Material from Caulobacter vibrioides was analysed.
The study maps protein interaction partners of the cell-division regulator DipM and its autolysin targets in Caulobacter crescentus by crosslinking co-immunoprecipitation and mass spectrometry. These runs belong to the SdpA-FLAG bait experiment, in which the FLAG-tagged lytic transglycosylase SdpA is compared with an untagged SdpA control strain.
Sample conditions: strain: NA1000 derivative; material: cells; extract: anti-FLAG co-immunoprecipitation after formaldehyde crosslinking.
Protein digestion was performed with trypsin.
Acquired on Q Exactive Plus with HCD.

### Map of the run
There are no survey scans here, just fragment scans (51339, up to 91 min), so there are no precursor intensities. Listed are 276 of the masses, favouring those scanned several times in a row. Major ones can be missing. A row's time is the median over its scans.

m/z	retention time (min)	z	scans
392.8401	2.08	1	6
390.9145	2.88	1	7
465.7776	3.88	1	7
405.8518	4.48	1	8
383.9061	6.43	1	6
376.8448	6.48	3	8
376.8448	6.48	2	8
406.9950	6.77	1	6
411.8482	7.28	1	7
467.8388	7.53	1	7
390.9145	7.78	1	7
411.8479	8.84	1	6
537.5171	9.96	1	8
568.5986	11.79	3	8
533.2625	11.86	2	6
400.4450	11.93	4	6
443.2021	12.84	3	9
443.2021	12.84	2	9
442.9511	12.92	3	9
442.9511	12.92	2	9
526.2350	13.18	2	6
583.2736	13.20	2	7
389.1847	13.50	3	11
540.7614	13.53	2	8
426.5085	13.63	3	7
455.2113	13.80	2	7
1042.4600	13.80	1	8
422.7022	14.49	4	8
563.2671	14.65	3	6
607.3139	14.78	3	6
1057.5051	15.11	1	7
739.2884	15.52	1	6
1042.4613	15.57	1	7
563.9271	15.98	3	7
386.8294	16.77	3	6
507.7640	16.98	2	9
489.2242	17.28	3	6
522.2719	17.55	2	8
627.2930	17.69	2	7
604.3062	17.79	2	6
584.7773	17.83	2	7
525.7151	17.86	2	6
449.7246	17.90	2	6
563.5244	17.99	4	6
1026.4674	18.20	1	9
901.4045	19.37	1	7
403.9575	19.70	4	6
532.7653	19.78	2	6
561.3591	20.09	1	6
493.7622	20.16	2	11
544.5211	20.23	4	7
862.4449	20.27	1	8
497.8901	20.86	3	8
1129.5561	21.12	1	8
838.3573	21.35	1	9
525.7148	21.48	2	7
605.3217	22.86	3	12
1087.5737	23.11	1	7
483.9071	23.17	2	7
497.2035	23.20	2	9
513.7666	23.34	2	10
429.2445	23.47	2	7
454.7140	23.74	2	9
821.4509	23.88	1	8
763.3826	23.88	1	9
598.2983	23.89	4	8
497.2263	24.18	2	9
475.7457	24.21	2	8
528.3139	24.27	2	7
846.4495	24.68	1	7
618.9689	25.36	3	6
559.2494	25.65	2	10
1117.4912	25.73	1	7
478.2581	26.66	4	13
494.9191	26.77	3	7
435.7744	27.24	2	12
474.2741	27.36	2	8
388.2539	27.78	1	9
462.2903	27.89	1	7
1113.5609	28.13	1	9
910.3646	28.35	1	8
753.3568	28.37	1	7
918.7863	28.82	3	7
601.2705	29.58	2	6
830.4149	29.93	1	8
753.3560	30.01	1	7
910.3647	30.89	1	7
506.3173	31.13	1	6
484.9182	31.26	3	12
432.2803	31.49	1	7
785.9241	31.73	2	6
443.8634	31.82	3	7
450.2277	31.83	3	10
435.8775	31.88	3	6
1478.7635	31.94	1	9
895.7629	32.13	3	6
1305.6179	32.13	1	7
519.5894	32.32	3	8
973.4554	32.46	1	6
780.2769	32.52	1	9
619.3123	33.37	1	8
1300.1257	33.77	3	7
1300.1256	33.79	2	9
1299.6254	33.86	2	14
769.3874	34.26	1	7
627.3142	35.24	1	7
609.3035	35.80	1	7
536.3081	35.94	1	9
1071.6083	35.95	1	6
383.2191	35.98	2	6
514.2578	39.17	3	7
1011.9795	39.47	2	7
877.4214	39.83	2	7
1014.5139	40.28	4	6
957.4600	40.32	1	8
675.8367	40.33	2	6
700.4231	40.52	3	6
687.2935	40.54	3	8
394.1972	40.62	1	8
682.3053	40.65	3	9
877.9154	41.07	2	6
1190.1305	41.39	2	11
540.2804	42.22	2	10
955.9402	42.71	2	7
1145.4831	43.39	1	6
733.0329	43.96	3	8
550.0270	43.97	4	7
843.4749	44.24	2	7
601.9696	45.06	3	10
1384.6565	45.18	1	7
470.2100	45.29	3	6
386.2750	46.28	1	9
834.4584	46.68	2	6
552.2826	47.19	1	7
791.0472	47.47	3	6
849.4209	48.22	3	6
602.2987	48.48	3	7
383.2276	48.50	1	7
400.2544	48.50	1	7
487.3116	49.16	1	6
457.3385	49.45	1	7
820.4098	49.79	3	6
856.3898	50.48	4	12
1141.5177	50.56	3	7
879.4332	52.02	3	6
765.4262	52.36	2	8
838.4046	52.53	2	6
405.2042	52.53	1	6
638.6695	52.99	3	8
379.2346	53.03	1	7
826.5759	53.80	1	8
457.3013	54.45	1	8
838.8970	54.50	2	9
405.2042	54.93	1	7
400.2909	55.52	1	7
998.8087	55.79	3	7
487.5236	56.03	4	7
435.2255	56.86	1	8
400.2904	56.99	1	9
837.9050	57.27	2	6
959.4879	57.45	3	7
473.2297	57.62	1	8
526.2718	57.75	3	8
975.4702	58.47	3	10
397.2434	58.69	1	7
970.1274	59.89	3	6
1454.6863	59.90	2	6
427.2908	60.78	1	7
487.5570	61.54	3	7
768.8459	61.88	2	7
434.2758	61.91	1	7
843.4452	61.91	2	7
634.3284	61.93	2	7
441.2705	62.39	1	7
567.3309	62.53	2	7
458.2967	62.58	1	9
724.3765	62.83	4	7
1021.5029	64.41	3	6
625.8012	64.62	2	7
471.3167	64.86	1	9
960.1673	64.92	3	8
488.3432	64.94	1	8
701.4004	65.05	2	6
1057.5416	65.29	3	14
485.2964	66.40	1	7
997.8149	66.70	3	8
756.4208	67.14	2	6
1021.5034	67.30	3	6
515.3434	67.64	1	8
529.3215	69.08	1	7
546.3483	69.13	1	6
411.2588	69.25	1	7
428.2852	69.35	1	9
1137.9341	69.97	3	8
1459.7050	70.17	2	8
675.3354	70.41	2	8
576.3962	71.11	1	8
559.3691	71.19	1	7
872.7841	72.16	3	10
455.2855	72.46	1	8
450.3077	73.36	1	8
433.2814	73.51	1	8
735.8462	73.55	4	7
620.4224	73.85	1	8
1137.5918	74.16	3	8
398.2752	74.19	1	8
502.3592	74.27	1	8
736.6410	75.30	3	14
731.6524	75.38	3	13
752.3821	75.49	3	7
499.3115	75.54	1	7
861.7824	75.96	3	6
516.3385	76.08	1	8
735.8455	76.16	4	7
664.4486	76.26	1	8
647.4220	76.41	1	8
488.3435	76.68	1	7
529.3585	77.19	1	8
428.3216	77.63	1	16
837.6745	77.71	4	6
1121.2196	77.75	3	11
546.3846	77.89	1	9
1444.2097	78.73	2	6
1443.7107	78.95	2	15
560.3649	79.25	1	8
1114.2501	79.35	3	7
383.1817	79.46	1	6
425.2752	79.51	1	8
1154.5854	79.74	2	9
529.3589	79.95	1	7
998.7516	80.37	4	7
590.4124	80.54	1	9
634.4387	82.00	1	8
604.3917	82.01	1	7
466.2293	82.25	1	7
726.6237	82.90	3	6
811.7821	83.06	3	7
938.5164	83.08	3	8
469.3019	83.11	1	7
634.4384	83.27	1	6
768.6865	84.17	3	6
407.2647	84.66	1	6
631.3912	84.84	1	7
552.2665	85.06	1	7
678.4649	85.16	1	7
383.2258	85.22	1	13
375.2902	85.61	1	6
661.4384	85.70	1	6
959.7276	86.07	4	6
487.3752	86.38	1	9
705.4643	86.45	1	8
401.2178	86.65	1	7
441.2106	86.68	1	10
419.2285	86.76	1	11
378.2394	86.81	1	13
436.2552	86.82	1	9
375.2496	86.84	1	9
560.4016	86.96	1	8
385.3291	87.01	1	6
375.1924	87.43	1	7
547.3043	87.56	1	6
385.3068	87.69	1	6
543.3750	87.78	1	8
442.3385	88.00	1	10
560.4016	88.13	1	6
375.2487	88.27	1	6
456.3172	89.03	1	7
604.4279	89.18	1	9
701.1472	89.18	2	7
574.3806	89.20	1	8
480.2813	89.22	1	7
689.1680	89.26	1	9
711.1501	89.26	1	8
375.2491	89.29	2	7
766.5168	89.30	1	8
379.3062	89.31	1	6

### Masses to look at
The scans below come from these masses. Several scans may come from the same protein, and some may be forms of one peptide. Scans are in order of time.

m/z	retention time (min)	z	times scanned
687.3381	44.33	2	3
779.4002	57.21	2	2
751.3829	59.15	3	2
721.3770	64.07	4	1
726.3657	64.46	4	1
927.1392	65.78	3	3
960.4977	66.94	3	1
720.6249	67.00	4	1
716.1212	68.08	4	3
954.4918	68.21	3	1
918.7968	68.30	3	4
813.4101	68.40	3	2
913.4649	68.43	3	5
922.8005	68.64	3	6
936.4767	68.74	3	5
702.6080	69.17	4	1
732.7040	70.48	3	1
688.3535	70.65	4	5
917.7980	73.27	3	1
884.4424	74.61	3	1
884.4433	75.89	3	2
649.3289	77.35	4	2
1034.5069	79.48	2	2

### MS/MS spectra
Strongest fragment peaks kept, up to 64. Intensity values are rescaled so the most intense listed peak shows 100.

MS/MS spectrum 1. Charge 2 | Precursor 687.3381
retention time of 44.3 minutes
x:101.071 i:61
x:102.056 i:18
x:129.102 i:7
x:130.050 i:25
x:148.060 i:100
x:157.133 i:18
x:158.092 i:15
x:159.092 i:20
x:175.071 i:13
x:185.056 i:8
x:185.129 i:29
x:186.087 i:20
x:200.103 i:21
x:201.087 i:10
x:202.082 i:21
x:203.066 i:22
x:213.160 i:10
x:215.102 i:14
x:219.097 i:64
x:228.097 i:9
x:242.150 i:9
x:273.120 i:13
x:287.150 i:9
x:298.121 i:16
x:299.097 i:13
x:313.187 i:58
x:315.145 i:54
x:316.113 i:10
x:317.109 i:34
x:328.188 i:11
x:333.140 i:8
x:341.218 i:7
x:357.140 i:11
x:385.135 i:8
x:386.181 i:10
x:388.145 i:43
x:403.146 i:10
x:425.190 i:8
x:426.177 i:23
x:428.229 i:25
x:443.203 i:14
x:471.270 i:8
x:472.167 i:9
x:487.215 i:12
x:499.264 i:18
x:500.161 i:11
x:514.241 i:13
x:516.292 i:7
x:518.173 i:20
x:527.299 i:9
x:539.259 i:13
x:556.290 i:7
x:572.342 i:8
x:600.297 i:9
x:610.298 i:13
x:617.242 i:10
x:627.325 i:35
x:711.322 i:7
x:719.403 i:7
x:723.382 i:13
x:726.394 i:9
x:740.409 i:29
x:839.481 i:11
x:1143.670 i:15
Annotated peaks: 148.060 [y1 +E]; 219.097 [y2 +A]; 333.140 [y3 +N]; 185.129 [b2 +IA]; 313.187 [b3 +Q]; 499.264 [b4 +W]; 627.325 [b5 +Q]; 740.409 [b6 +L]; 839.481 [b7 +V]; 130.050 [y1-H2O]; 201.087 [y2-H2O]; 316.113 [y3-NH3]; 403.146 [y4-NH3]; 518.173 [y5-NH3]; 617.242 [y6-NH3]; 610.298 [b5-NH3]; 723.382 [b6-NH3]; 157.133 [a2]; 471.270 [a4]; 158.092 [int(NA-CO)]; 175.071 [int(DS-CO)]; 185.056 [int(DS-H2O)]; 186.087 [int(NA)]; 200.103 [int(AQ)]; 202.082 [int(SN)]; 203.066 [int(DS)]; 213.160 [int(LV)]; 215.102 [int(VD)]; 242.150 [int(QL)]; 273.120 [int(SNA)]; 287.150 [int(QW-CO)]; 299.097 [int(DSN-H2O)]; 315.145 [int(QW)]; 317.109 [int(DSN)]; 328.188 [int(LVD)]; 341.218 [int(QLV)]; 386.181 [int(AQW)]; 388.145 [int(DSNA)]; 428.229 [int(WQL)]; 443.203 [int(QWQ)]; 514.241 [int(AQWQ)]; 527.299 [int(WQLV)]; 556.290 [int(QWQL)]; 101.071 [Q immonium]; 102.056 [E immonium]; 159.092 [W immonium]
Sequences that fit:
  IAQWQLVDSNAE: 0.99
Source protein: Soluble lytic murein transglycosylase SdpA (sdpA, A0A0H3C7P1)

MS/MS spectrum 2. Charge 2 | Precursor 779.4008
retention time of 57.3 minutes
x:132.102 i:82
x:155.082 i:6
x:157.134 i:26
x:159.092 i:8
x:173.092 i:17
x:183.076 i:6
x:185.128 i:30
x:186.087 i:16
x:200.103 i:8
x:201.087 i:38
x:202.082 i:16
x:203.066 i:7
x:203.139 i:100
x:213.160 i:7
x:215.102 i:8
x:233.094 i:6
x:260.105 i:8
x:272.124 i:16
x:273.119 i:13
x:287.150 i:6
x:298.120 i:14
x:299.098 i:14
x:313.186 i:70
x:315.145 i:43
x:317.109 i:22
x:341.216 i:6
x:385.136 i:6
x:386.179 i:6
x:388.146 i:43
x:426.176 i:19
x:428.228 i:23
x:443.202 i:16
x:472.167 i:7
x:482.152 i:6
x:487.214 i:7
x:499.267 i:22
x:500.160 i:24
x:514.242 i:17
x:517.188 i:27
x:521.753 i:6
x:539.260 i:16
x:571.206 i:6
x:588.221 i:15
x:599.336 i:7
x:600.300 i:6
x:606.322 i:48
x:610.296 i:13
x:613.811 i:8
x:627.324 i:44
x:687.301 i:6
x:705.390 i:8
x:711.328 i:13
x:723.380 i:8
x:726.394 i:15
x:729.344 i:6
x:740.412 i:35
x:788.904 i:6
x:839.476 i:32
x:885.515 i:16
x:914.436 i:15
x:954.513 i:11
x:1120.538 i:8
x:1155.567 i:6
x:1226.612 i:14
Relative to scan 1, this peptide measures about 184.13 Da heavier. Shared peaks include scan 1's b2, b3, b4, b5, b6 and b7.
Annotated peaks: 132.102 [y1 +L]; 203.139 [y2 +A]; 185.128 [b2 +IA]; 313.186 [b3 +Q]; 499.267 [b4 +W]; 627.324 [b5 +Q]; 740.412 [b6 +L]; 839.476 [b7 +V]; 954.513 [b8 +D]; 1155.567 [b10 +SN]; 1226.612 [b11 +A]; 914.436 [y9-NH3]; 610.296 [b5-NH3]; 723.380 [b6-NH3]; 157.134 [a2]; 173.092 [int(AE-CO)]; 183.076 [int(AE-H2O)]; 186.087 [int(NA)]; 200.103 [int(AQ)]; 201.087 [int(AE)]; 202.082 [int(SN)]; 203.066 [int(DS)]; 213.160 [int(LV)]; 215.102 [int(VD)]; 272.124 [int(AEA)]; 273.119 [int(SNA)]; 287.150 [int(QW-CO)]; 299.098 [int(DSN-H2O)]; 315.145 [int(QW)]; 317.109 [int(DSN)]; 341.216 [int(QLV)]; 386.179 [int(AQW)]; 388.146 [int(DSNA)]; 428.228 [int(WQL)]; 443.202 [int(QWQ)]; 514.242 [int(AQWQ)]; 159.092 [W immonium]
Sequences that fit:
  IAQWQLVDSNAEAL: 0.99
Source protein: Soluble lytic murein transglycosylase SdpA (sdpA, A0A0H3C7P1)

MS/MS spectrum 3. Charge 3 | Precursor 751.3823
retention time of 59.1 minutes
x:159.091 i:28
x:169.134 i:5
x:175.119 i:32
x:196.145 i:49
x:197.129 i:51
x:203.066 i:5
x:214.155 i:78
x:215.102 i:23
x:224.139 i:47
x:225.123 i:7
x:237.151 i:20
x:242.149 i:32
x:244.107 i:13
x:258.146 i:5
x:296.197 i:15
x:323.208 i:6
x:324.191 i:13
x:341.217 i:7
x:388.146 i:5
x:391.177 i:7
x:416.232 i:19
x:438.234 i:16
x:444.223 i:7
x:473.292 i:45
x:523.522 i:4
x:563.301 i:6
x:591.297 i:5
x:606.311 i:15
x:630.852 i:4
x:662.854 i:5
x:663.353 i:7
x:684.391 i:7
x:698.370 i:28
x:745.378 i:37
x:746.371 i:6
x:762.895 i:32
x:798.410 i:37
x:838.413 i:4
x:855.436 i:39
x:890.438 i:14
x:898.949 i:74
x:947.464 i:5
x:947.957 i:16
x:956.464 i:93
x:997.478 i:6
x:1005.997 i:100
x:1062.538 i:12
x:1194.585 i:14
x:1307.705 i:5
Annotated peaks: 175.119 [y1 +R]; 473.292 [y4 +AAR]; 237.151 [y4++]; 606.311 [y10++]; 662.854 [y11++ +L]; 698.370 [y12++ +A]; 762.895 [y13++ +E]; 798.410 [y14++ +A]; 855.436 [y15++ +N]; 898.949 [y16++ +S]; 956.464 [y17++ +D]; 1005.997 [y18++ +V]; 1062.538 [y19++ +L]; 242.149 [b2 +QL]; 341.217 [b3 +V]; 1194.585 [y10-NH3]; 890.438 [y16-NH3++]; 947.464 [y17-H2O++]; 947.957 [y17-NH3++]; 997.478 [y18-NH3++]; 224.139 [b2-H2O]; 225.123 [b2-NH3]; 323.208 [b3-H2O]; 324.191 [b3-NH3]; 438.234 [b4-H2O]; 214.155 [a2]; 745.378 [precursor-H2O+++]; 203.066 [int(DS)]; 215.102 [int(VD)]; 388.146 [int(DSNA)]; 663.353 [y11++ M+1]
Sequences that fit:
  QLVDSNAEALSFFELDAARR: 0.99
Source protein: Soluble lytic murein transglycosylase SdpA (sdpA, A0A0H3C7P1)

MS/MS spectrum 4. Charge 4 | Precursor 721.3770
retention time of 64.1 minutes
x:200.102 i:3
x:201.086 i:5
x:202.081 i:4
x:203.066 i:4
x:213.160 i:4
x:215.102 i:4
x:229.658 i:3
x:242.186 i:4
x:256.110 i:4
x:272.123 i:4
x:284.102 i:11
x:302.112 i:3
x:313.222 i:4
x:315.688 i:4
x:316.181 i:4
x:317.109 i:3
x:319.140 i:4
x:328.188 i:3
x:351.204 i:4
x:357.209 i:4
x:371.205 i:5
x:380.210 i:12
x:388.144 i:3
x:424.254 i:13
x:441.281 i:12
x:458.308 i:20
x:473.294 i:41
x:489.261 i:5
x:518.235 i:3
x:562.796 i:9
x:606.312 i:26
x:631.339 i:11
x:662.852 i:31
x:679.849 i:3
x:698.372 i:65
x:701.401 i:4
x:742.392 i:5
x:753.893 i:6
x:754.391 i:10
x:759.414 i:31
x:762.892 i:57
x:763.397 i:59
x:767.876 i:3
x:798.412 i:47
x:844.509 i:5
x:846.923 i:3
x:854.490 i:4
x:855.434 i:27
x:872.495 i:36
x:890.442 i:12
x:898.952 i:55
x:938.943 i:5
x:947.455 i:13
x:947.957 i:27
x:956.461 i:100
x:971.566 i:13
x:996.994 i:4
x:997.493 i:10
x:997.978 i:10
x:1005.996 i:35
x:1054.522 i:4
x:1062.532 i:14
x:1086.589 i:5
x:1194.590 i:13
Relative to scan 3, this peptide measures about 630.35 Da heavier. Recurring here: scan 3's y12++, y13++, y14++, y15++, y16++, y17++, y18++ and y19++. Moved by the same mass: that scan's b2 to 872.495 (b7 here), b3 to 971.566 (b8 here).
Annotated peaks: 473.294 [y4]; 701.401 [y6 +LD]; 351.204 [y6++]; 489.261 [y8++ +FE]; 562.796 [y9++ +F]; 606.312 [y10++ +S]; 662.852 [y11++ +L]; 698.372 [y12++ +A]; 762.892 [y13++ +E]; 798.412 [y14++ +A]; 855.434 [y15++ +N]; 898.952 [y16++ +S]; 956.461 [y17++ +D]; 1005.996 [y18++ +V]; 1062.532 [y19++ +L]; 242.186 [b2 +KI]; 313.222 [b3 +A]; 441.281 [b4 +Q]; 316.181 [b5++ +W[Trp->Kynurenin]]; 759.414 [b6 +Q]; 380.210 [b6++]; 872.495 [b7 +L]; 971.566 [b8 +V]; 1086.589 [b9 +D]; 679.849 [b12++ +SNA]; 1194.590 [y10-NH3]; 753.893 [y13-H2O++]; 846.923 [y15-NH3++]; 890.442 [y16-NH3++]; 947.455 [y17-H2O++]; 947.957 [y17-NH3++]; 996.994 [y18-H2O++]; 424.254 [b4-NH3]; 742.392 [b6-NH3]; 371.205 [b6-H2O++]; 854.490 [b7-H2O]; 200.102 [int(AQ)]; 201.086 [int(AE)]; 202.081 [int(SN)]; 203.066 [int(DS)]; 213.160 [int(LV)]; 215.102 [int(VD)]; 272.123 [int(AEA)]; 317.109 [int(DSN)]; 319.140 [int(QW[Trp->Kynurenin])]; 328.188 [int(LVD)]; 388.144 [int(DSNA)]; 518.235 [int(AQW[Trp->Kynurenin]Q)]; 754.391 [y13-H2O++ M+1]; 763.397 [y13++ M+1]
Sequences that fit:
  KIAQW[Trp->Kynurenin]QLVDSNAEALSFFELDAARR: 0.90
Source protein: Soluble lytic murein transglycosylase SdpA (sdpA, A0A0H3C7P1)

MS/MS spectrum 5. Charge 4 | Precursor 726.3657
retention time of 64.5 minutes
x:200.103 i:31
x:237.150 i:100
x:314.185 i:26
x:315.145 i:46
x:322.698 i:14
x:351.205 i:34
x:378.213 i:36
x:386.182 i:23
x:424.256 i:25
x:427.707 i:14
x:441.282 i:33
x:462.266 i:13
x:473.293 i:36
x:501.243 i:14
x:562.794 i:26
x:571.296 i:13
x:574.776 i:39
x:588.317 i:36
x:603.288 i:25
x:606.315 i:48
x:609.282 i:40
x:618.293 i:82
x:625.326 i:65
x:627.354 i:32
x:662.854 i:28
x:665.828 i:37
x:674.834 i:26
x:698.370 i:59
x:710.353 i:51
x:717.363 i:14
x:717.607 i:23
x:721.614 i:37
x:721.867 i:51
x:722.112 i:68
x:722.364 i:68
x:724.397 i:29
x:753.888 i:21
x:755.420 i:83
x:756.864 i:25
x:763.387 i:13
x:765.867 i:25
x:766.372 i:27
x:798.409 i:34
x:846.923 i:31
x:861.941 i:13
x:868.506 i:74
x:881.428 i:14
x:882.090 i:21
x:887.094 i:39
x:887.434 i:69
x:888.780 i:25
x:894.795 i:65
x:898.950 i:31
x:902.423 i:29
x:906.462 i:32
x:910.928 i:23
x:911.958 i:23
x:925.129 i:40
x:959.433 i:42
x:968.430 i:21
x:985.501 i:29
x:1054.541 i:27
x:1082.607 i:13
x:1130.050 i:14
Compared with scan 4, this peptide measures about 19.95 Da heavier. Shared peaks include that scan's b4, y4 and y6++.
Annotated peaks: 473.293 [y4]; 237.150 [y4++]; 588.317 [y5 +D]; 351.205 [y6++ +L]; 427.707 [y7++ +E[Cation:Al]]; 501.243 [y8++ +F]; 574.776 [y9++ +F]; 618.293 [y10++ +S]; 674.834 [y11++ +L]; 710.353 [y12++ +A]; 910.928 [y16++]; 968.430 [y17++ +D]; 441.282 [b4]; 627.354 [b5 +W]; 314.185 [b5++]; 755.420 [b6 +Q]; 378.213 [b6++]; 868.506 [b7 +L]; 1082.607 [b9 +VD]; 571.296 [y5-NH3]; 609.282 [y10-H2O++]; 665.828 [y11-H2O++]; 765.867 [y13-H2O++]; 902.423 [y16-NH3++]; 959.433 [y17-H2O++]; 1130.050 [y20-NH3++]; 424.256 [b4-NH3]; 721.867 [precursor-H2O++++]; 722.112 [precursor-NH3++++]; 200.103 [int(AQ)]; 315.145 [int(QW)]; 386.182 [int(AQW)]; 722.364 [precursor-NH3++++ M+1]; 766.372 [y13-H2O++ M+1]
Sequences that fit:
  KIAQWQLVDSNAEALSFFELDAARR with an aluminium ion in place of three protons (+23.958 Da); the site is not settled: 0.90
Source protein: Soluble lytic murein transglycosylase SdpA (sdpA, A0A0H3C7P1)

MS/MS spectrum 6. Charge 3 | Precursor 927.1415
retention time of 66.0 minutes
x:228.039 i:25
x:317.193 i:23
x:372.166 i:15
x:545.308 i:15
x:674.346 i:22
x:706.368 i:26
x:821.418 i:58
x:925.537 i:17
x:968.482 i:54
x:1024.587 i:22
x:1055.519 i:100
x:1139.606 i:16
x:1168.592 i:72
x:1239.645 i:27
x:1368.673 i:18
Annotated peaks: 317.193 [y3 +AAR]; 545.308 [y5 +LD]; 674.346 [y6 +E]; 821.418 [y7 +F]; 968.482 [y8 +F]; 1055.519 [y9 +S]; 1168.592 [y10 +L]; 1239.645 [y11 +A]; 1368.673 [y12 +E]; 925.537 [b7]; 1024.587 [b8 +V]; 1139.606 [b9 +D]; 706.368 [b12++ +SNA]
Sequences that fit:
  [Carbamidomethyl]-KIAQWQLVDSNAEALSFFELDAAR: 0.70
  other: 0.30
Source protein: Soluble lytic murein transglycosylase SdpA (sdpA, A0A0H3C7P1), if the peptide is right

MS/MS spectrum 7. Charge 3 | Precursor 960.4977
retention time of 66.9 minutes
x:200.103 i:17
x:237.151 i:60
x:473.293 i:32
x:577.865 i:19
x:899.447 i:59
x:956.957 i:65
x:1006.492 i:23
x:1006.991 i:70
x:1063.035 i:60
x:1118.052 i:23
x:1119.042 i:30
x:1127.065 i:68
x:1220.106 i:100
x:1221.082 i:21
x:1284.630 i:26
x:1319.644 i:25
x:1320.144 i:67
Relative to scan 5, this peptide measures about 22.96 Da lighter. Recurring here: scan 5's y4 and y4++. Moved by the same mass, divided by the ion's charge: that scan's y16++ to 899.447, y17++ to 956.957.
Annotated peaks: 473.293 [y4]; 237.151 [y4++]; 899.447 [y16++]; 956.957 [y17++ +D]; 1006.492 [y18++ +V]; 1063.035 [y19++ +L]; 1127.065 [y20++ +Q]; 1220.106 [y21++ +W]; 1319.644 [y23++ +AQ]; 1118.052 [y20-H2O++]; 200.103 [int(AQ)]; 1320.144 [y23++ M+1]
Sequences that fit:
  KIAQWQLVDSN[Deamidated]AEALSFFELDAARR: 0.60
  other: 0.40
Source protein: Soluble lytic murein transglycosylase SdpA (sdpA, A0A0H3C7P1), if the peptide is right

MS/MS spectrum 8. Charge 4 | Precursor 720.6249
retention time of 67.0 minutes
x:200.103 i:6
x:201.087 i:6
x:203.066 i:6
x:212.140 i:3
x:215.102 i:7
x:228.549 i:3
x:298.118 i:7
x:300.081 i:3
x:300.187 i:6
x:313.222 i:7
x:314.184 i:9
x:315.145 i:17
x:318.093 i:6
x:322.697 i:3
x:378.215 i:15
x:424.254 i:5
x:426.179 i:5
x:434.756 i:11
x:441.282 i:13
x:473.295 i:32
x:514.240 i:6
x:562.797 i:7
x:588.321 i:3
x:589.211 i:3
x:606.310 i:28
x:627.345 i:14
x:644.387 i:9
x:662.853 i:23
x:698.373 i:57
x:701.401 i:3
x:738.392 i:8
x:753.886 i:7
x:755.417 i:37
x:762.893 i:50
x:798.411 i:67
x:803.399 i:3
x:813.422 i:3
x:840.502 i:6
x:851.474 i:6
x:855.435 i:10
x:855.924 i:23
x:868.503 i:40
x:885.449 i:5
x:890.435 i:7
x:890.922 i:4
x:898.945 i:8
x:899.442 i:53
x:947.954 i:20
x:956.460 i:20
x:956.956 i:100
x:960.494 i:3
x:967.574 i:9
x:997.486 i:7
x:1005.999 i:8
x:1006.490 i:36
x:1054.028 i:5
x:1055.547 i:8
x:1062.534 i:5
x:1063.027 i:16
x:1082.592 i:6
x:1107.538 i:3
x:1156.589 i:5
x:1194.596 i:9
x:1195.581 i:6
Relative to scan 4, the neutral mass is about 3.01 Da lighter. Shared peaks include that scan's y4, y6, y9++, y10++, y11++, y12++, y13++ and y14++.
Annotated peaks: 473.295 [y4]; 588.321 [y5 +D]; 701.401 [y6 +L]; 562.797 [y9++ +FFE]; 606.310 [y10++ +S]; 662.853 [y11++ +L]; 698.373 [y12++ +A]; 762.893 [y13++ +E]; 798.411 [y14++ +A]; 855.924 [y15++ +N[Deamidated]]; 899.442 [y16++ +S]; 956.956 [y17++ +D]; 1006.490 [y18++ +V]; 1063.027 [y19++ +L]; 313.222 [b3 +KIA]; 441.282 [b4 +Q]; 314.184 [b5++ +W]; 755.417 [b6 +Q]; 378.215 [b6++]; 868.503 [b7 +L]; 434.756 [b7++]; 967.574 [b8 +V]; 1082.592 [b9 +D]; 813.422 [y7-NH3]; 960.494 [y8-NH3]; 1194.596 [y10-NH3]; 753.886 [y13-H2O++]; 890.435 [y16-H2O++]; 890.922 [y16-NH3++]; 947.954 [y17-H2O++]; 997.486 [y18-H2O++]; 1054.028 [y19-H2O++]; 424.254 [b4-NH3]; 212.140 [b4-H2O++]; 738.392 [b6-NH3]; 851.474 [b7-NH3]; 1195.581 [b21-NH3++]; 200.103 [int(AQ)]; 201.087 [int(AE)]; 203.066 [int(DS)]; 215.102 [int(VD)]; 300.081 [int(DSN[Deamidated]-H2O)]; 315.145 [int(QW)]; 318.093 [int(DSN[Deamidated])]; 514.240 [int(AQWQ)]
Sequences that fit:
  KIAQWQLVDSN[Deamidated]AEALSFFELDAARR: 0.98
Source protein: Soluble lytic murein transglycosylase SdpA (sdpA, A0A0H3C7P1)

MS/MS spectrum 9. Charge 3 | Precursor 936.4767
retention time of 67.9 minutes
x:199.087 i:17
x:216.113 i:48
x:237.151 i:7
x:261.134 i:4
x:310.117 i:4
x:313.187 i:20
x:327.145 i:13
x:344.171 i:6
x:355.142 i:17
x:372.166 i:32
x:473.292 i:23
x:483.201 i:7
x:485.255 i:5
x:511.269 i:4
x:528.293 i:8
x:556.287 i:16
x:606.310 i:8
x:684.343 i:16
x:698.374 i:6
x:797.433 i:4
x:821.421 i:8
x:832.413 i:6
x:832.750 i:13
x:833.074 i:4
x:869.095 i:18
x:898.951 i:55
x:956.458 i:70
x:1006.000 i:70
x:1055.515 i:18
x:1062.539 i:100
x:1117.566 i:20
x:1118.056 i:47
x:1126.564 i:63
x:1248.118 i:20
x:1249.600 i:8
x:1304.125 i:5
Annotated peaks: no assignments
Sequences that fit: no reliable match

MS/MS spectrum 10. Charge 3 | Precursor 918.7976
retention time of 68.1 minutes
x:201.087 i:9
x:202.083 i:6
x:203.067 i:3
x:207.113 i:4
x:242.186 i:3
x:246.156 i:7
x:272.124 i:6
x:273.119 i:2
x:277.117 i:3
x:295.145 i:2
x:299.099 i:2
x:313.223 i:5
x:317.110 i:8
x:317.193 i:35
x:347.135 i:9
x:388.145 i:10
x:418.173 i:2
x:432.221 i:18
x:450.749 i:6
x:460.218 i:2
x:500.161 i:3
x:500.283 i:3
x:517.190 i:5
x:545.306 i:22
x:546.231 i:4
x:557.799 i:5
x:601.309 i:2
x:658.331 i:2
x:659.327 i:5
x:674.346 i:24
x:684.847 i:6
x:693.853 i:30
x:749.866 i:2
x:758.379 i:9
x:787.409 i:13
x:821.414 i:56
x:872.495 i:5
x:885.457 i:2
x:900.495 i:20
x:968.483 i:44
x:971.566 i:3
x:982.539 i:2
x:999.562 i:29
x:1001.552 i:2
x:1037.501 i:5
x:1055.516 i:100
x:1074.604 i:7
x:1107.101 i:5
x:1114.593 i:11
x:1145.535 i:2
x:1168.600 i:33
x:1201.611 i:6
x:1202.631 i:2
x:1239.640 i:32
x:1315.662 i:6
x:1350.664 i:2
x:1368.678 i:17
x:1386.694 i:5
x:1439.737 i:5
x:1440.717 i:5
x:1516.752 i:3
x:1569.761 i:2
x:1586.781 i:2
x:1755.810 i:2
Annotated peaks: 246.156 [y2 +AR]; 317.193 [y3 +A]; 432.221 [y4 +D]; 545.306 [y5 +L]; 674.346 [y6 +E]; 821.414 [y7 +F]; 968.483 [y8 +F]; 1055.516 [y9 +S]; 1168.600 [y10 +L]; 1239.640 [y11 +A]; 1368.678 [y12 +E]; 684.847 [y12++]; 1755.810 [y16]; 242.186 [b2 +KI]; 313.223 [b3 +A]; 787.409 [b6 +QW[Dioxidation]Q]; 900.495 [b7 +L]; 450.749 [b7++]; 999.562 [b8 +V]; 500.283 [b8++]; 1114.593 [b9 +D]; 557.799 [b9++]; 1201.611 [b10 +S]; 601.309 [b10++]; 1315.662 [b11 +N]; 658.331 [b11++]; 1386.694 [b12 +A]; 693.853 [b12++]; 758.379 [b13++ +E]; 1586.781 [b14 +A]; 1037.501 [y9-H2O]; 1350.664 [y12-H2O]; 982.539 [b8-NH3]; 749.866 [b13-NH3++]; 1569.761 [b14-NH3]; 872.495 [a7]; 971.566 [a8]; 201.087 [int(AE)]; 202.083 [int(SN)]; 203.067 [int(DS)]; 272.124 [int(AEA)]; 273.119 [int(SNA)]; 277.117 [int(FE)]; 295.145 [int(FF)]; 299.099 [int(DSN-H2O)]; 317.110 [int(DSN)]; 347.135 [int(QW[Dioxidation])]; 388.145 [int(DSNA)]; 418.173 [int(AQW[Dioxidation])]; 460.218 [int(W[Dioxidation]QL)]; 546.231 [int(AQW[Dioxidation]Q)]
Sequences that fit:
  KIAQW[Dioxidation]QLVDSNAEALSFFELDAAR: 0.85
  other: 0.15
Source protein: Soluble lytic murein transglycosylase SdpA (sdpA, A0A0H3C7P1)

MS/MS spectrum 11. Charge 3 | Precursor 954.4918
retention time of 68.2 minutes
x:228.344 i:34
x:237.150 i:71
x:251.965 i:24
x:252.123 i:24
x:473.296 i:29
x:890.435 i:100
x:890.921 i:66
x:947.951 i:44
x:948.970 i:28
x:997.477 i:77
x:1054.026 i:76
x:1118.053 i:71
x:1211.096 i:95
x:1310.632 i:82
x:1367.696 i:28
Annotated peaks: 473.296 [y4]; 237.150 [y4++]; 890.435 [y16++]; 947.951 [y17++ +D]; 997.477 [y18++ +V]; 1054.026 [y19++ +L]; 1118.053 [y20++ +Q]; 1211.096 [y21++ +W]; 1310.632 [y23++ +AQ]
Sequences that fit:
  KIAQWQLVDSN[Ammonia-loss]AEALSFFELDAARR: 0.30
  other: 0.70
Source protein: Soluble lytic murein transglycosylase SdpA (sdpA, A0A0H3C7P1), if the peptide is right

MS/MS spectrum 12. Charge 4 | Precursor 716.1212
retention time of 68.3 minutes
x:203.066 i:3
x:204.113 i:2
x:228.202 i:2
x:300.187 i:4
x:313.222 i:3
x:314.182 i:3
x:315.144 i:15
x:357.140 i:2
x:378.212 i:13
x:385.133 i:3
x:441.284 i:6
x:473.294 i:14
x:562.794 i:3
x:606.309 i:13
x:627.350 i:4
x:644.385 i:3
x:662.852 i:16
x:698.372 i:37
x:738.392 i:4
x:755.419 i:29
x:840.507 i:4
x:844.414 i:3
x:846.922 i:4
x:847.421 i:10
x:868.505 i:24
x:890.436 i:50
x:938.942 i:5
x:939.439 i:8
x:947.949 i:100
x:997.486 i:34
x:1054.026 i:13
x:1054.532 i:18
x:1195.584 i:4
Relative to scan 8, this peptide measures about 18.01 Da lighter. Shared peaks include scan 8's b6, b6++, b7, y4, y9++, y10++, y11++ and y12++. Shifted by that mass, divided by the ion's charge: that scan's y15++ to 846.922, y16++ to 890.436, y17++ to 947.949, y18++ to 997.486, y19++ to 1054.026.
Annotated peaks: 473.294 [y4]; 562.794 [y9++]; 606.309 [y10++ +S]; 662.852 [y11++ +L]; 698.372 [y12++ +A]; 846.922 [y15++ +N[Ammonia-loss]AE]; 890.436 [y16++ +S]; 947.949 [y17++ +D]; 997.486 [y18++ +V]; 1054.026 [y19++ +L]; 313.222 [b3 +KIA]; 441.284 [b4 +Q]; 627.350 [b5 +W]; 314.182 [b5++]; 755.419 [b6 +Q]; 378.212 [b6++]; 868.505 [b7 +L]; 938.942 [y17-H2O++]; 939.439 [y17-NH3++]; 738.392 [b6-NH3]; 840.507 [a7]; 203.066 [int(DS)]; 315.144 [int(QW)]; 385.133 [int(SN[Ammonia-loss]AE)]; 1054.532 [y19++ M+1]
Sequences that fit:
  KIAQWQLVDSN[Ammonia-loss]AEALSFFELDAARR: 0.70
  other: 0.30
Source protein: Soluble lytic murein transglycosylase SdpA (sdpA, A0A0H3C7P1), if the peptide is right

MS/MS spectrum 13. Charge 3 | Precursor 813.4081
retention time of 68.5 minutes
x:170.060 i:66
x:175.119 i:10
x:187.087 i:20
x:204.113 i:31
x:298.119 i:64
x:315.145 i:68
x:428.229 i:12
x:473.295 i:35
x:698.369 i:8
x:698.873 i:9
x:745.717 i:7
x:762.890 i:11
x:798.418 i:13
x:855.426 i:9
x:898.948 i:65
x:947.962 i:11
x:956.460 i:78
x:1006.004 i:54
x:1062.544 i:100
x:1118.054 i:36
Compared with scan 3, the neutral mass is about 186.08 Da heavier. The peaks in common include that scan's y12++, y13++, y14++, y15++, y16++, y17++, y18++ and y19++. Shifted by that mass: scan 3's b2 to 428.229 (b3 here).
Annotated peaks: 175.119 [y1 +R]; 473.295 [y4 +AAR]; 698.369 [y12++]; 762.890 [y13++ +E]; 798.418 [y14++ +A]; 855.426 [y15++ +N]; 898.948 [y16++ +S]; 956.460 [y17++ +D]; 1006.004 [y18++ +V]; 1062.544 [y19++ +L]; 315.145 [b2 +WQ]; 428.229 [b3 +L]; 947.962 [y17-NH3++]; 1118.054 [y20-NH3++]; 298.119 [b2-NH3]; 698.873 [y12++ M+1]
Sequences that fit:
  WQLVDSNAEALSFFELDAARR: 0.99
Source protein: Soluble lytic murein transglycosylase SdpA (sdpA, A0A0H3C7P1)

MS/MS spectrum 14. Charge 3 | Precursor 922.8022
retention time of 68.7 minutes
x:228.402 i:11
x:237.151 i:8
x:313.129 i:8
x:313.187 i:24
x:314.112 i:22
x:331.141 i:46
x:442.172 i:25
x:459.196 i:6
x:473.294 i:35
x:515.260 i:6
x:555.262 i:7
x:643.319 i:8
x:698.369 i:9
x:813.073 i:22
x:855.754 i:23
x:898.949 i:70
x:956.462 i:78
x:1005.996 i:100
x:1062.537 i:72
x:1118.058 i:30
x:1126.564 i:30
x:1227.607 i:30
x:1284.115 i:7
Annotated peaks: 473.294 [y4]; 237.151 [y4++]; 698.369 [y12++]; 898.949 [y16++]; 956.462 [y17++ +D]; 1005.996 [y18++ +V]; 1062.537 [y19++ +L]; 1126.564 [y20++ +Q]; 1227.607 [y21++ +W[Oxidation]]; 313.187 [b3 +IAQ]; 515.260 [b4 +W[Oxidation]]; 643.319 [b5 +Q]; 1118.058 [y20-NH3++]; 331.141 [int(QW[Oxidation])]; 459.196 [int(QW[Oxidation]Q)]
Sequences that fit:
  IAQW[Oxidation]QLVDSNAEALSFFELDAARR: 0.40
  other: 0.60
Source protein: Soluble lytic murein transglycosylase SdpA (sdpA, A0A0H3C7P1), if the peptide is right

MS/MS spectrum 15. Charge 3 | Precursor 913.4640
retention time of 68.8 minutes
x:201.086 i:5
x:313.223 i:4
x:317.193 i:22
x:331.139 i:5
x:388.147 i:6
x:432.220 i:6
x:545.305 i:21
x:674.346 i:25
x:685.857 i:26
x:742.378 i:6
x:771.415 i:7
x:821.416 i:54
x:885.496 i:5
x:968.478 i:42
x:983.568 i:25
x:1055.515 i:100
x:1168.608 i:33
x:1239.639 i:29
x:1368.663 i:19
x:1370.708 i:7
Against scan 10, the neutral mass is about 16.00 Da lighter. The peaks in common include that scan's y4, y5, y6, y7, y8, y9, y10 and y11. Shifted by that mass, divided by the ion's charge: that scan's b6 to 771.415, b8 to 983.568, b12 to 1370.708, b12++ to 685.857.
Annotated peaks: 317.193 [y3 +AAR]; 432.220 [y4 +D]; 545.305 [y5 +L]; 674.346 [y6 +E]; 821.416 [y7 +F]; 968.478 [y8 +F]; 1055.515 [y9 +S]; 1168.608 [y10 +L]; 1239.639 [y11 +A]; 313.223 [b3 +KIA]; 771.415 [b6 +QW[Oxidation]Q]; 983.568 [b8 +LV]; 1370.708 [b12]; 685.857 [b12++]; 201.086 [int(AE)]; 331.139 [int(QW[Oxidation])]; 388.147 [int(DSNA)]
Sequences that fit:
  KIAQW[Oxidation]QLVDSNAEALSFFELDAAR: 0.70
  other: 0.30
Source protein: Soluble lytic murein transglycosylase SdpA (sdpA, A0A0H3C7P1), if the peptide is right

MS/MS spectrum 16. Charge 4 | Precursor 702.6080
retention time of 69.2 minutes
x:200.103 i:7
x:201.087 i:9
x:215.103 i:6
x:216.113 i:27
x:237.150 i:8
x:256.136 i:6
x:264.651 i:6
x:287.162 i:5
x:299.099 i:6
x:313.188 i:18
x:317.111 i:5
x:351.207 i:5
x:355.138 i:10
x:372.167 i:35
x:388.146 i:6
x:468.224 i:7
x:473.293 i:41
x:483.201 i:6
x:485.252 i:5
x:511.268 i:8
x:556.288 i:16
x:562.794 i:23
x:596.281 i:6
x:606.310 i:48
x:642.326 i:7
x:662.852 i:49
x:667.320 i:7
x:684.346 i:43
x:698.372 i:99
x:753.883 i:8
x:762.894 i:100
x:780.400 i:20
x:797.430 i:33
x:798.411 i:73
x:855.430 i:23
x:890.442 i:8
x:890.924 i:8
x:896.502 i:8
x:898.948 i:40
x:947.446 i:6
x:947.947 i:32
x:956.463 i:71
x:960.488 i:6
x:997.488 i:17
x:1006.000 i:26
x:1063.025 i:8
Annotated peaks: no assignments
Sequences that fit: unassigned

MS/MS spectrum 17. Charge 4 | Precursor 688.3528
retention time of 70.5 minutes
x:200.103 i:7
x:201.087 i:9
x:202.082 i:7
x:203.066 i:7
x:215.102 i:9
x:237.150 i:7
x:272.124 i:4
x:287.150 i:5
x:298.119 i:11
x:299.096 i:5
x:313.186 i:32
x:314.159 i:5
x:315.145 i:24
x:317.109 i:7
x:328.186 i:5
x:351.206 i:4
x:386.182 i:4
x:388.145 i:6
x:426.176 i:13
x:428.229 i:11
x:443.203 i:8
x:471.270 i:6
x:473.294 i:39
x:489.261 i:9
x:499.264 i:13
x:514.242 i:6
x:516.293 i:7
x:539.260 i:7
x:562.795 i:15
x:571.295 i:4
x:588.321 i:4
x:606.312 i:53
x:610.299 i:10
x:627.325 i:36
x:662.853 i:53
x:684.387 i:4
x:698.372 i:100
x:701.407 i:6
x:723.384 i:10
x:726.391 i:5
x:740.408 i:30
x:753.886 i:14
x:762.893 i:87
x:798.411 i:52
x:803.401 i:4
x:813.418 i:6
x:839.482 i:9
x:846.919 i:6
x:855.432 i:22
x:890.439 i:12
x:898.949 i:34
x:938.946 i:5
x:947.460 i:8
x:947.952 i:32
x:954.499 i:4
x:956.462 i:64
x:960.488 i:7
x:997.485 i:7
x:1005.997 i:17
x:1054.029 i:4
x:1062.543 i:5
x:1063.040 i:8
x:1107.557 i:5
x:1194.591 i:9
Compared with scan 13, the neutral mass is about 312.18 Da heavier. The peaks in common include scan 13's y12++, y13++, y14++, y15++, y16++, y17++, y18++ and y19++. Moved by the same mass: that scan's b2 to 627.325 (b5 here), b3 to 740.408 (b6 here).
Annotated peaks: 473.294 [y4]; 237.150 [y4++]; 588.321 [y5 +D]; 701.407 [y6 +L]; 351.206 [y6++]; 489.261 [y8++ +FE]; 562.795 [y9++ +F]; 606.312 [y10++ +S]; 662.853 [y11++ +L]; 698.372 [y12++ +A]; 762.893 [y13++ +E]; 798.411 [y14++ +A]; 855.432 [y15++ +N]; 898.949 [y16++ +S]; 956.462 [y17++ +D]; 1005.997 [y18++ +V]; 1062.543 [y19++ +L]; 313.186 [b3 +IAQ]; 499.264 [b4 +W]; 627.325 [b5 +Q]; 740.408 [b6 +L]; 839.482 [b7 +V]; 954.499 [b8 +D]; 571.295 [y5-NH3]; 960.488 [y8-NH3]; 1107.557 [y9-NH3]; 1194.591 [y10-NH3]; 753.886 [y13-H2O++]; 846.919 [y15-NH3++]; 890.439 [y16-NH3++]; 947.460 [y17-H2O++]; 947.952 [y17-NH3++]; 997.485 [y18-NH3++]; 1054.029 [y19-NH3++]; 610.299 [b5-NH3]; 723.384 [b6-NH3]; 471.270 [a4]; 200.103 [int(AQ)]; 201.087 [int(AE)]; 202.082 [int(SN)]; 203.066 [int(DS)]; 215.102 [int(VD)]; 272.124 [int(AEA)]; 287.150 [int(QW-CO)]; 299.096 [int(DSN-H2O)]; 315.145 [int(QW)]; 317.109 [int(DSN)]; 328.186 [int(LVD)]; 386.182 [int(AQW)]; 388.145 [int(DSNA)]; 428.229 [int(WQL)]; 443.203 [int(QWQ)]; 514.242 [int(AQWQ)]; 1063.040 [y19++ M+1]
Sequences that fit:
  IAQWQLVDSNAEALSFFELDAARR: 0.99
Source protein: Soluble lytic murein transglycosylase SdpA (sdpA, A0A0H3C7P1)

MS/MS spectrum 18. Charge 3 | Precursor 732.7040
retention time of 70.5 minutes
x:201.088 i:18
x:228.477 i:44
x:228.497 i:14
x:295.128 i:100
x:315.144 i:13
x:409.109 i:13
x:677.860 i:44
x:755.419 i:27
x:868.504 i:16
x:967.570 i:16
Compared with scan 8, the neutral mass is about 683.38 Da lighter. Recurring here: scan 8's b6, b7 and b8.
Annotated peaks: 295.128 [y2 +FE]; 755.419 [b6]; 868.504 [b7 +L]; 967.570 [b8 +V]; 677.860 [b12++]; 201.088 [int(AE)]; 315.144 [int(QW)]
Sequences that fit:
  KIAQWQLVDSNAEALSFFE: 0.90
Source protein: Soluble lytic murein transglycosylase SdpA (sdpA, A0A0H3C7P1)

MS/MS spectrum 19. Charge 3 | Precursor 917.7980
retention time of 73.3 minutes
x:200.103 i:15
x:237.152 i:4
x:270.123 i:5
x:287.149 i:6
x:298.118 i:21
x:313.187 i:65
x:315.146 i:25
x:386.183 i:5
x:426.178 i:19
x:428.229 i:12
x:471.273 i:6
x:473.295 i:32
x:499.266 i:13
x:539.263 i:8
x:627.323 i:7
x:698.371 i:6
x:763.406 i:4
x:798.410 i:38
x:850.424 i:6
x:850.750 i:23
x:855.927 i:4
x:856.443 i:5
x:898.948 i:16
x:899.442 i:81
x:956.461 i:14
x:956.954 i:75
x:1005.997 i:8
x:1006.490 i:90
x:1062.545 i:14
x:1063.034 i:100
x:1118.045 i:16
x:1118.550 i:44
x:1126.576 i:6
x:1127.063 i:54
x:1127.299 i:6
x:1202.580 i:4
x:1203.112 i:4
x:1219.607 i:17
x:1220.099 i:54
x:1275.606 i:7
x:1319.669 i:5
Compared with scan 17, the neutral mass is about 0.99 Da heavier. Recurring here: that scan's b3, b4, b5, y4, y4++, y12++ and y14++. Moved by the same mass, divided by the ion's charge: that scan's y15++ to 855.927, y16++ to 899.442, y17++ to 956.954, y18++ to 1006.490, y19++ to 1063.034.
Annotated peaks: 473.295 [y4]; 237.152 [y4++]; 698.371 [y12++]; 798.410 [y14++ +AE]; 855.927 [y15++ +N[Deamidated]]; 899.442 [y16++ +S]; 956.954 [y17++ +D]; 1006.490 [y18++ +V]; 1063.034 [y19++ +L]; 1127.063 [y20++ +Q]; 1220.099 [y21++ +W]; 313.187 [b3 +IAQ]; 499.266 [b4 +W]; 627.323 [b5 +Q]; 1118.045 [y20-H2O++]; 1118.550 [y20-NH3++]; 1275.606 [y22-NH3++]; 471.273 [a4]; 200.103 [int(AQ)]; 287.149 [int(QW-CO)]; 315.146 [int(QW)]; 386.183 [int(AQW)]; 428.229 [int(WQL)]
Sequences that fit:
  IAQWQLVDSN[Deamidated]AEALSFFELDAARR: 0.90
Source protein: Soluble lytic murein transglycosylase SdpA (sdpA, A0A0H3C7P1)

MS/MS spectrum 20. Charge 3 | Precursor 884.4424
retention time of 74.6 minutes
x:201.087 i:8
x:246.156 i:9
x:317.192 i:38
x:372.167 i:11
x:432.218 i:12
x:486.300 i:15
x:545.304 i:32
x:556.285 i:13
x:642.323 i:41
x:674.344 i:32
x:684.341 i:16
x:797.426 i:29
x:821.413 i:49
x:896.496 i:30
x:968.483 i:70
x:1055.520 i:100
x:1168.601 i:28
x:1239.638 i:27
Compared with scan 10, the neutral mass is about 103.07 Da lighter. Recurring here: scan 10's y4, y5, y6, y7, y8, y9, y10 and y11. Shifted by that mass: that scan's b6 to 684.341 (b5 here), b7 to 797.426 (b6 here), b8 to 896.496 (b7 here).
Annotated peaks: 246.156 [y2 +AR]; 317.192 [y3 +A]; 432.218 [y4 +D]; 545.304 [y5 +L]; 674.344 [y6 +E]; 821.413 [y7 +F]; 968.483 [y8 +F]; 1055.520 [y9 +S]; 1168.601 [y10 +L]; 1239.638 [y11 +A]; 556.285 [b4]; 684.341 [b5 +Q]; 797.426 [b6 +L]; 896.496 [b7 +V]; 201.087 [int(AE)]
Sequences that fit:
  [Carbamidomethyl]-IAQWQLVDSNAEALSFFELDAAR: 0.65
  other: 0.35
Source protein: Soluble lytic murein transglycosylase SdpA (sdpA, A0A0H3C7P1), if the peptide is right

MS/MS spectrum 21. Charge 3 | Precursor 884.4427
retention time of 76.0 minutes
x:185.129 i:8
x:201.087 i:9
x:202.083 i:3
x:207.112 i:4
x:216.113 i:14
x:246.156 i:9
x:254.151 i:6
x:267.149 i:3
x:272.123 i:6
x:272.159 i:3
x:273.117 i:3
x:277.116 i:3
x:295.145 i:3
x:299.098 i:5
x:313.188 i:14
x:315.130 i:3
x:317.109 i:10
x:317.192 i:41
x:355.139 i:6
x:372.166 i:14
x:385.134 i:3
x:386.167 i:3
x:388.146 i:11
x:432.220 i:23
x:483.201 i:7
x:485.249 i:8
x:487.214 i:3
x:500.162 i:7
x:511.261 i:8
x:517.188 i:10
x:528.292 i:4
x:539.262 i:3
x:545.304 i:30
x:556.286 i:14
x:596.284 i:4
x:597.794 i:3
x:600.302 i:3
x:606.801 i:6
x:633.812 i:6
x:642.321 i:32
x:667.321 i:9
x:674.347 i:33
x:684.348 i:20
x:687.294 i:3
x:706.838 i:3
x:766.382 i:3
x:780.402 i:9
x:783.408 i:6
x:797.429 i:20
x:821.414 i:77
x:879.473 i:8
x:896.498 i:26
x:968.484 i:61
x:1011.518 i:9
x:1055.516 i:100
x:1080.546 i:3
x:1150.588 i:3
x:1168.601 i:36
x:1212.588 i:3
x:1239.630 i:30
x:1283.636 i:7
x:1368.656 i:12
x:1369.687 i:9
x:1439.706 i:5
Annotated peaks: no assignments
Sequences that fit: not identified

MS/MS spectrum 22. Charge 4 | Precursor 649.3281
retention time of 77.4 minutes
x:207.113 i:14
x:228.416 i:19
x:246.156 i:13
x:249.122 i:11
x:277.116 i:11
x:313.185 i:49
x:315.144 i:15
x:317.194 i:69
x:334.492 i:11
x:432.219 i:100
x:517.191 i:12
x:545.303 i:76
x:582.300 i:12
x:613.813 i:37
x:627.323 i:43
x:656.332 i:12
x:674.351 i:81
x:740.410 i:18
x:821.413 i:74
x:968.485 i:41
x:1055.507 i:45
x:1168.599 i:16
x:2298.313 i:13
Compared with scan 17, this peptide measures about 156.10 Da lighter. The peaks in common include that scan's b3, b5 and b6. Moved by the same mass: scan 17's y4 to 317.194 (y3 here), y5 to 432.219 (y4 here), y6 to 545.303 (y5 here).
Annotated peaks: 246.156 [y2 +AR]; 317.194 [y3 +A]; 432.219 [y4 +D]; 545.303 [y5 +L]; 674.351 [y6 +E]; 821.413 [y7 +F]; 968.485 [y8 +F]; 1055.507 [y9 +S]; 1168.599 [y10 +L]; 313.185 [b3 +IAQ]; 627.323 [b5 +WQ]; 740.410 [b6 +L]; 656.332 [y6-H2O]; 249.122 [int(FE-CO)]; 277.116 [int(FE)]; 315.144 [int(QW)]
Sequences that fit:
  IAQWQLVDSNAEALSFFELDAAR: 0.99
Source protein: Soluble lytic murein transglycosylase SdpA (sdpA, A0A0H3C7P1)

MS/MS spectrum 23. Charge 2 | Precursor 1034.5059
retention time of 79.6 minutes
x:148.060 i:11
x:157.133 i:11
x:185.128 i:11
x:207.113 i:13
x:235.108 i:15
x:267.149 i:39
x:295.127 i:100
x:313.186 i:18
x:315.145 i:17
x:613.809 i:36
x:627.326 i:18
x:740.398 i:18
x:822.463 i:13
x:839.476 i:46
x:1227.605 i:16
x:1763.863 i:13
Compared with scan 18, the neutral mass is about 128.09 Da lighter. Shared peaks include that scan's y2. Moved by the same mass: that scan's b6 to 627.326 (b5 here), b7 to 740.398 (b6 here), b8 to 839.476 (b7 here).
Annotated peaks: 148.060 [y1 +E]; 295.127 [y2 +F]; 185.128 [b2 +IA]; 313.186 [b3 +Q]; 627.326 [b5 +WQ]; 740.398 [b6 +L]; 839.476 [b7 +V]; 157.133 [a2]; 207.113 [int(SF-CO)]; 235.108 [int(SF)]; 315.145 [int(QW)]
Sequences that fit:
  IAQWQLVDSNAEALSFFE: 0.90
Source protein: Soluble lytic murein transglycosylase SdpA (sdpA, A0A0H3C7P1)

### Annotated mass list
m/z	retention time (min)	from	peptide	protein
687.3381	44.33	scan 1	IAQWQLVDSNAE	sdpA
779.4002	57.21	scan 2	IAQWQLVDSNAEAL	sdpA
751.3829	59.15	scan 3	QLVDSNAEALSFFELDAARR	sdpA
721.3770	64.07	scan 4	KIAQW[Trp->Kynurenin]QLVDSNAEALSFFELDAARR	sdpA
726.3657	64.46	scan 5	KIAQWQLVDSNAEALSFFELDAARR and an aluminium ion in place of three protons (+23.958 Da), position not fixed by the fragments	sdpA
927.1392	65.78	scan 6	[Carbamidomethyl]-KIAQWQLVDSNAEALSFFELDAAR (uncertain)	sdpA, if the peptide is right
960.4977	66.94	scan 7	KIAQWQLVDSN[Deamidated]AEALSFFELDAARR (uncertain)	sdpA, if the peptide is right
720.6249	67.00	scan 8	KIAQWQLVDSN[Deamidated]AEALSFFELDAARR	sdpA
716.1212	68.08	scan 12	KIAQWQLVDSN[Ammonia-loss]AEALSFFELDAARR (uncertain)	sdpA, if the peptide is right
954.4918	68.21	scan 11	KIAQWQLVDSN[Ammonia-loss]AEALSFFELDAARR (only a guess)	sdpA, if the peptide is right
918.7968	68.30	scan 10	KIAQW[Dioxidation]QLVDSNAEALSFFELDAAR	sdpA
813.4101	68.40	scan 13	WQLVDSNAEALSFFELDAARR	sdpA
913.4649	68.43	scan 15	KIAQW[Oxidation]QLVDSNAEALSFFELDAAR (uncertain)	sdpA, if the peptide is right
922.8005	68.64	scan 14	IAQW[Oxidation]QLVDSNAEALSFFELDAARR (only a guess)	sdpA, if the peptide is right
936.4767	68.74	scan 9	unknown	-
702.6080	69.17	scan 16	unknown	-
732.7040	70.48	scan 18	KIAQWQLVDSNAEALSFFE	sdpA
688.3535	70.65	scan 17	IAQWQLVDSNAEALSFFELDAARR	sdpA
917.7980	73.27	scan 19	IAQWQLVDSN[Deamidated]AEALSFFELDAARR	sdpA
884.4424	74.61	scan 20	[Carbamidomethyl]-IAQWQLVDSNAEALSFFELDAAR (uncertain)	sdpA, if the peptide is right
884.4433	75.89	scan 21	unknown	-
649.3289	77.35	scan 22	IAQWQLVDSNAEALSFFELDAAR	sdpA
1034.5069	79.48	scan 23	IAQWQLVDSNAEALSFFE	sdpA

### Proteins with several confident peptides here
- Scans 1, 2, 3, 4, 5, 8, 10, 13, 17, 18, 19, 22 and 23: 10 peptides of Soluble lytic murein transglycosylase SdpA (sdpA, A0A0H3C7P1). These scans cover residues 88-112 of its 699 residues. Scans 6, 7, 11, 12, 14, 15 and 20 may belong here too.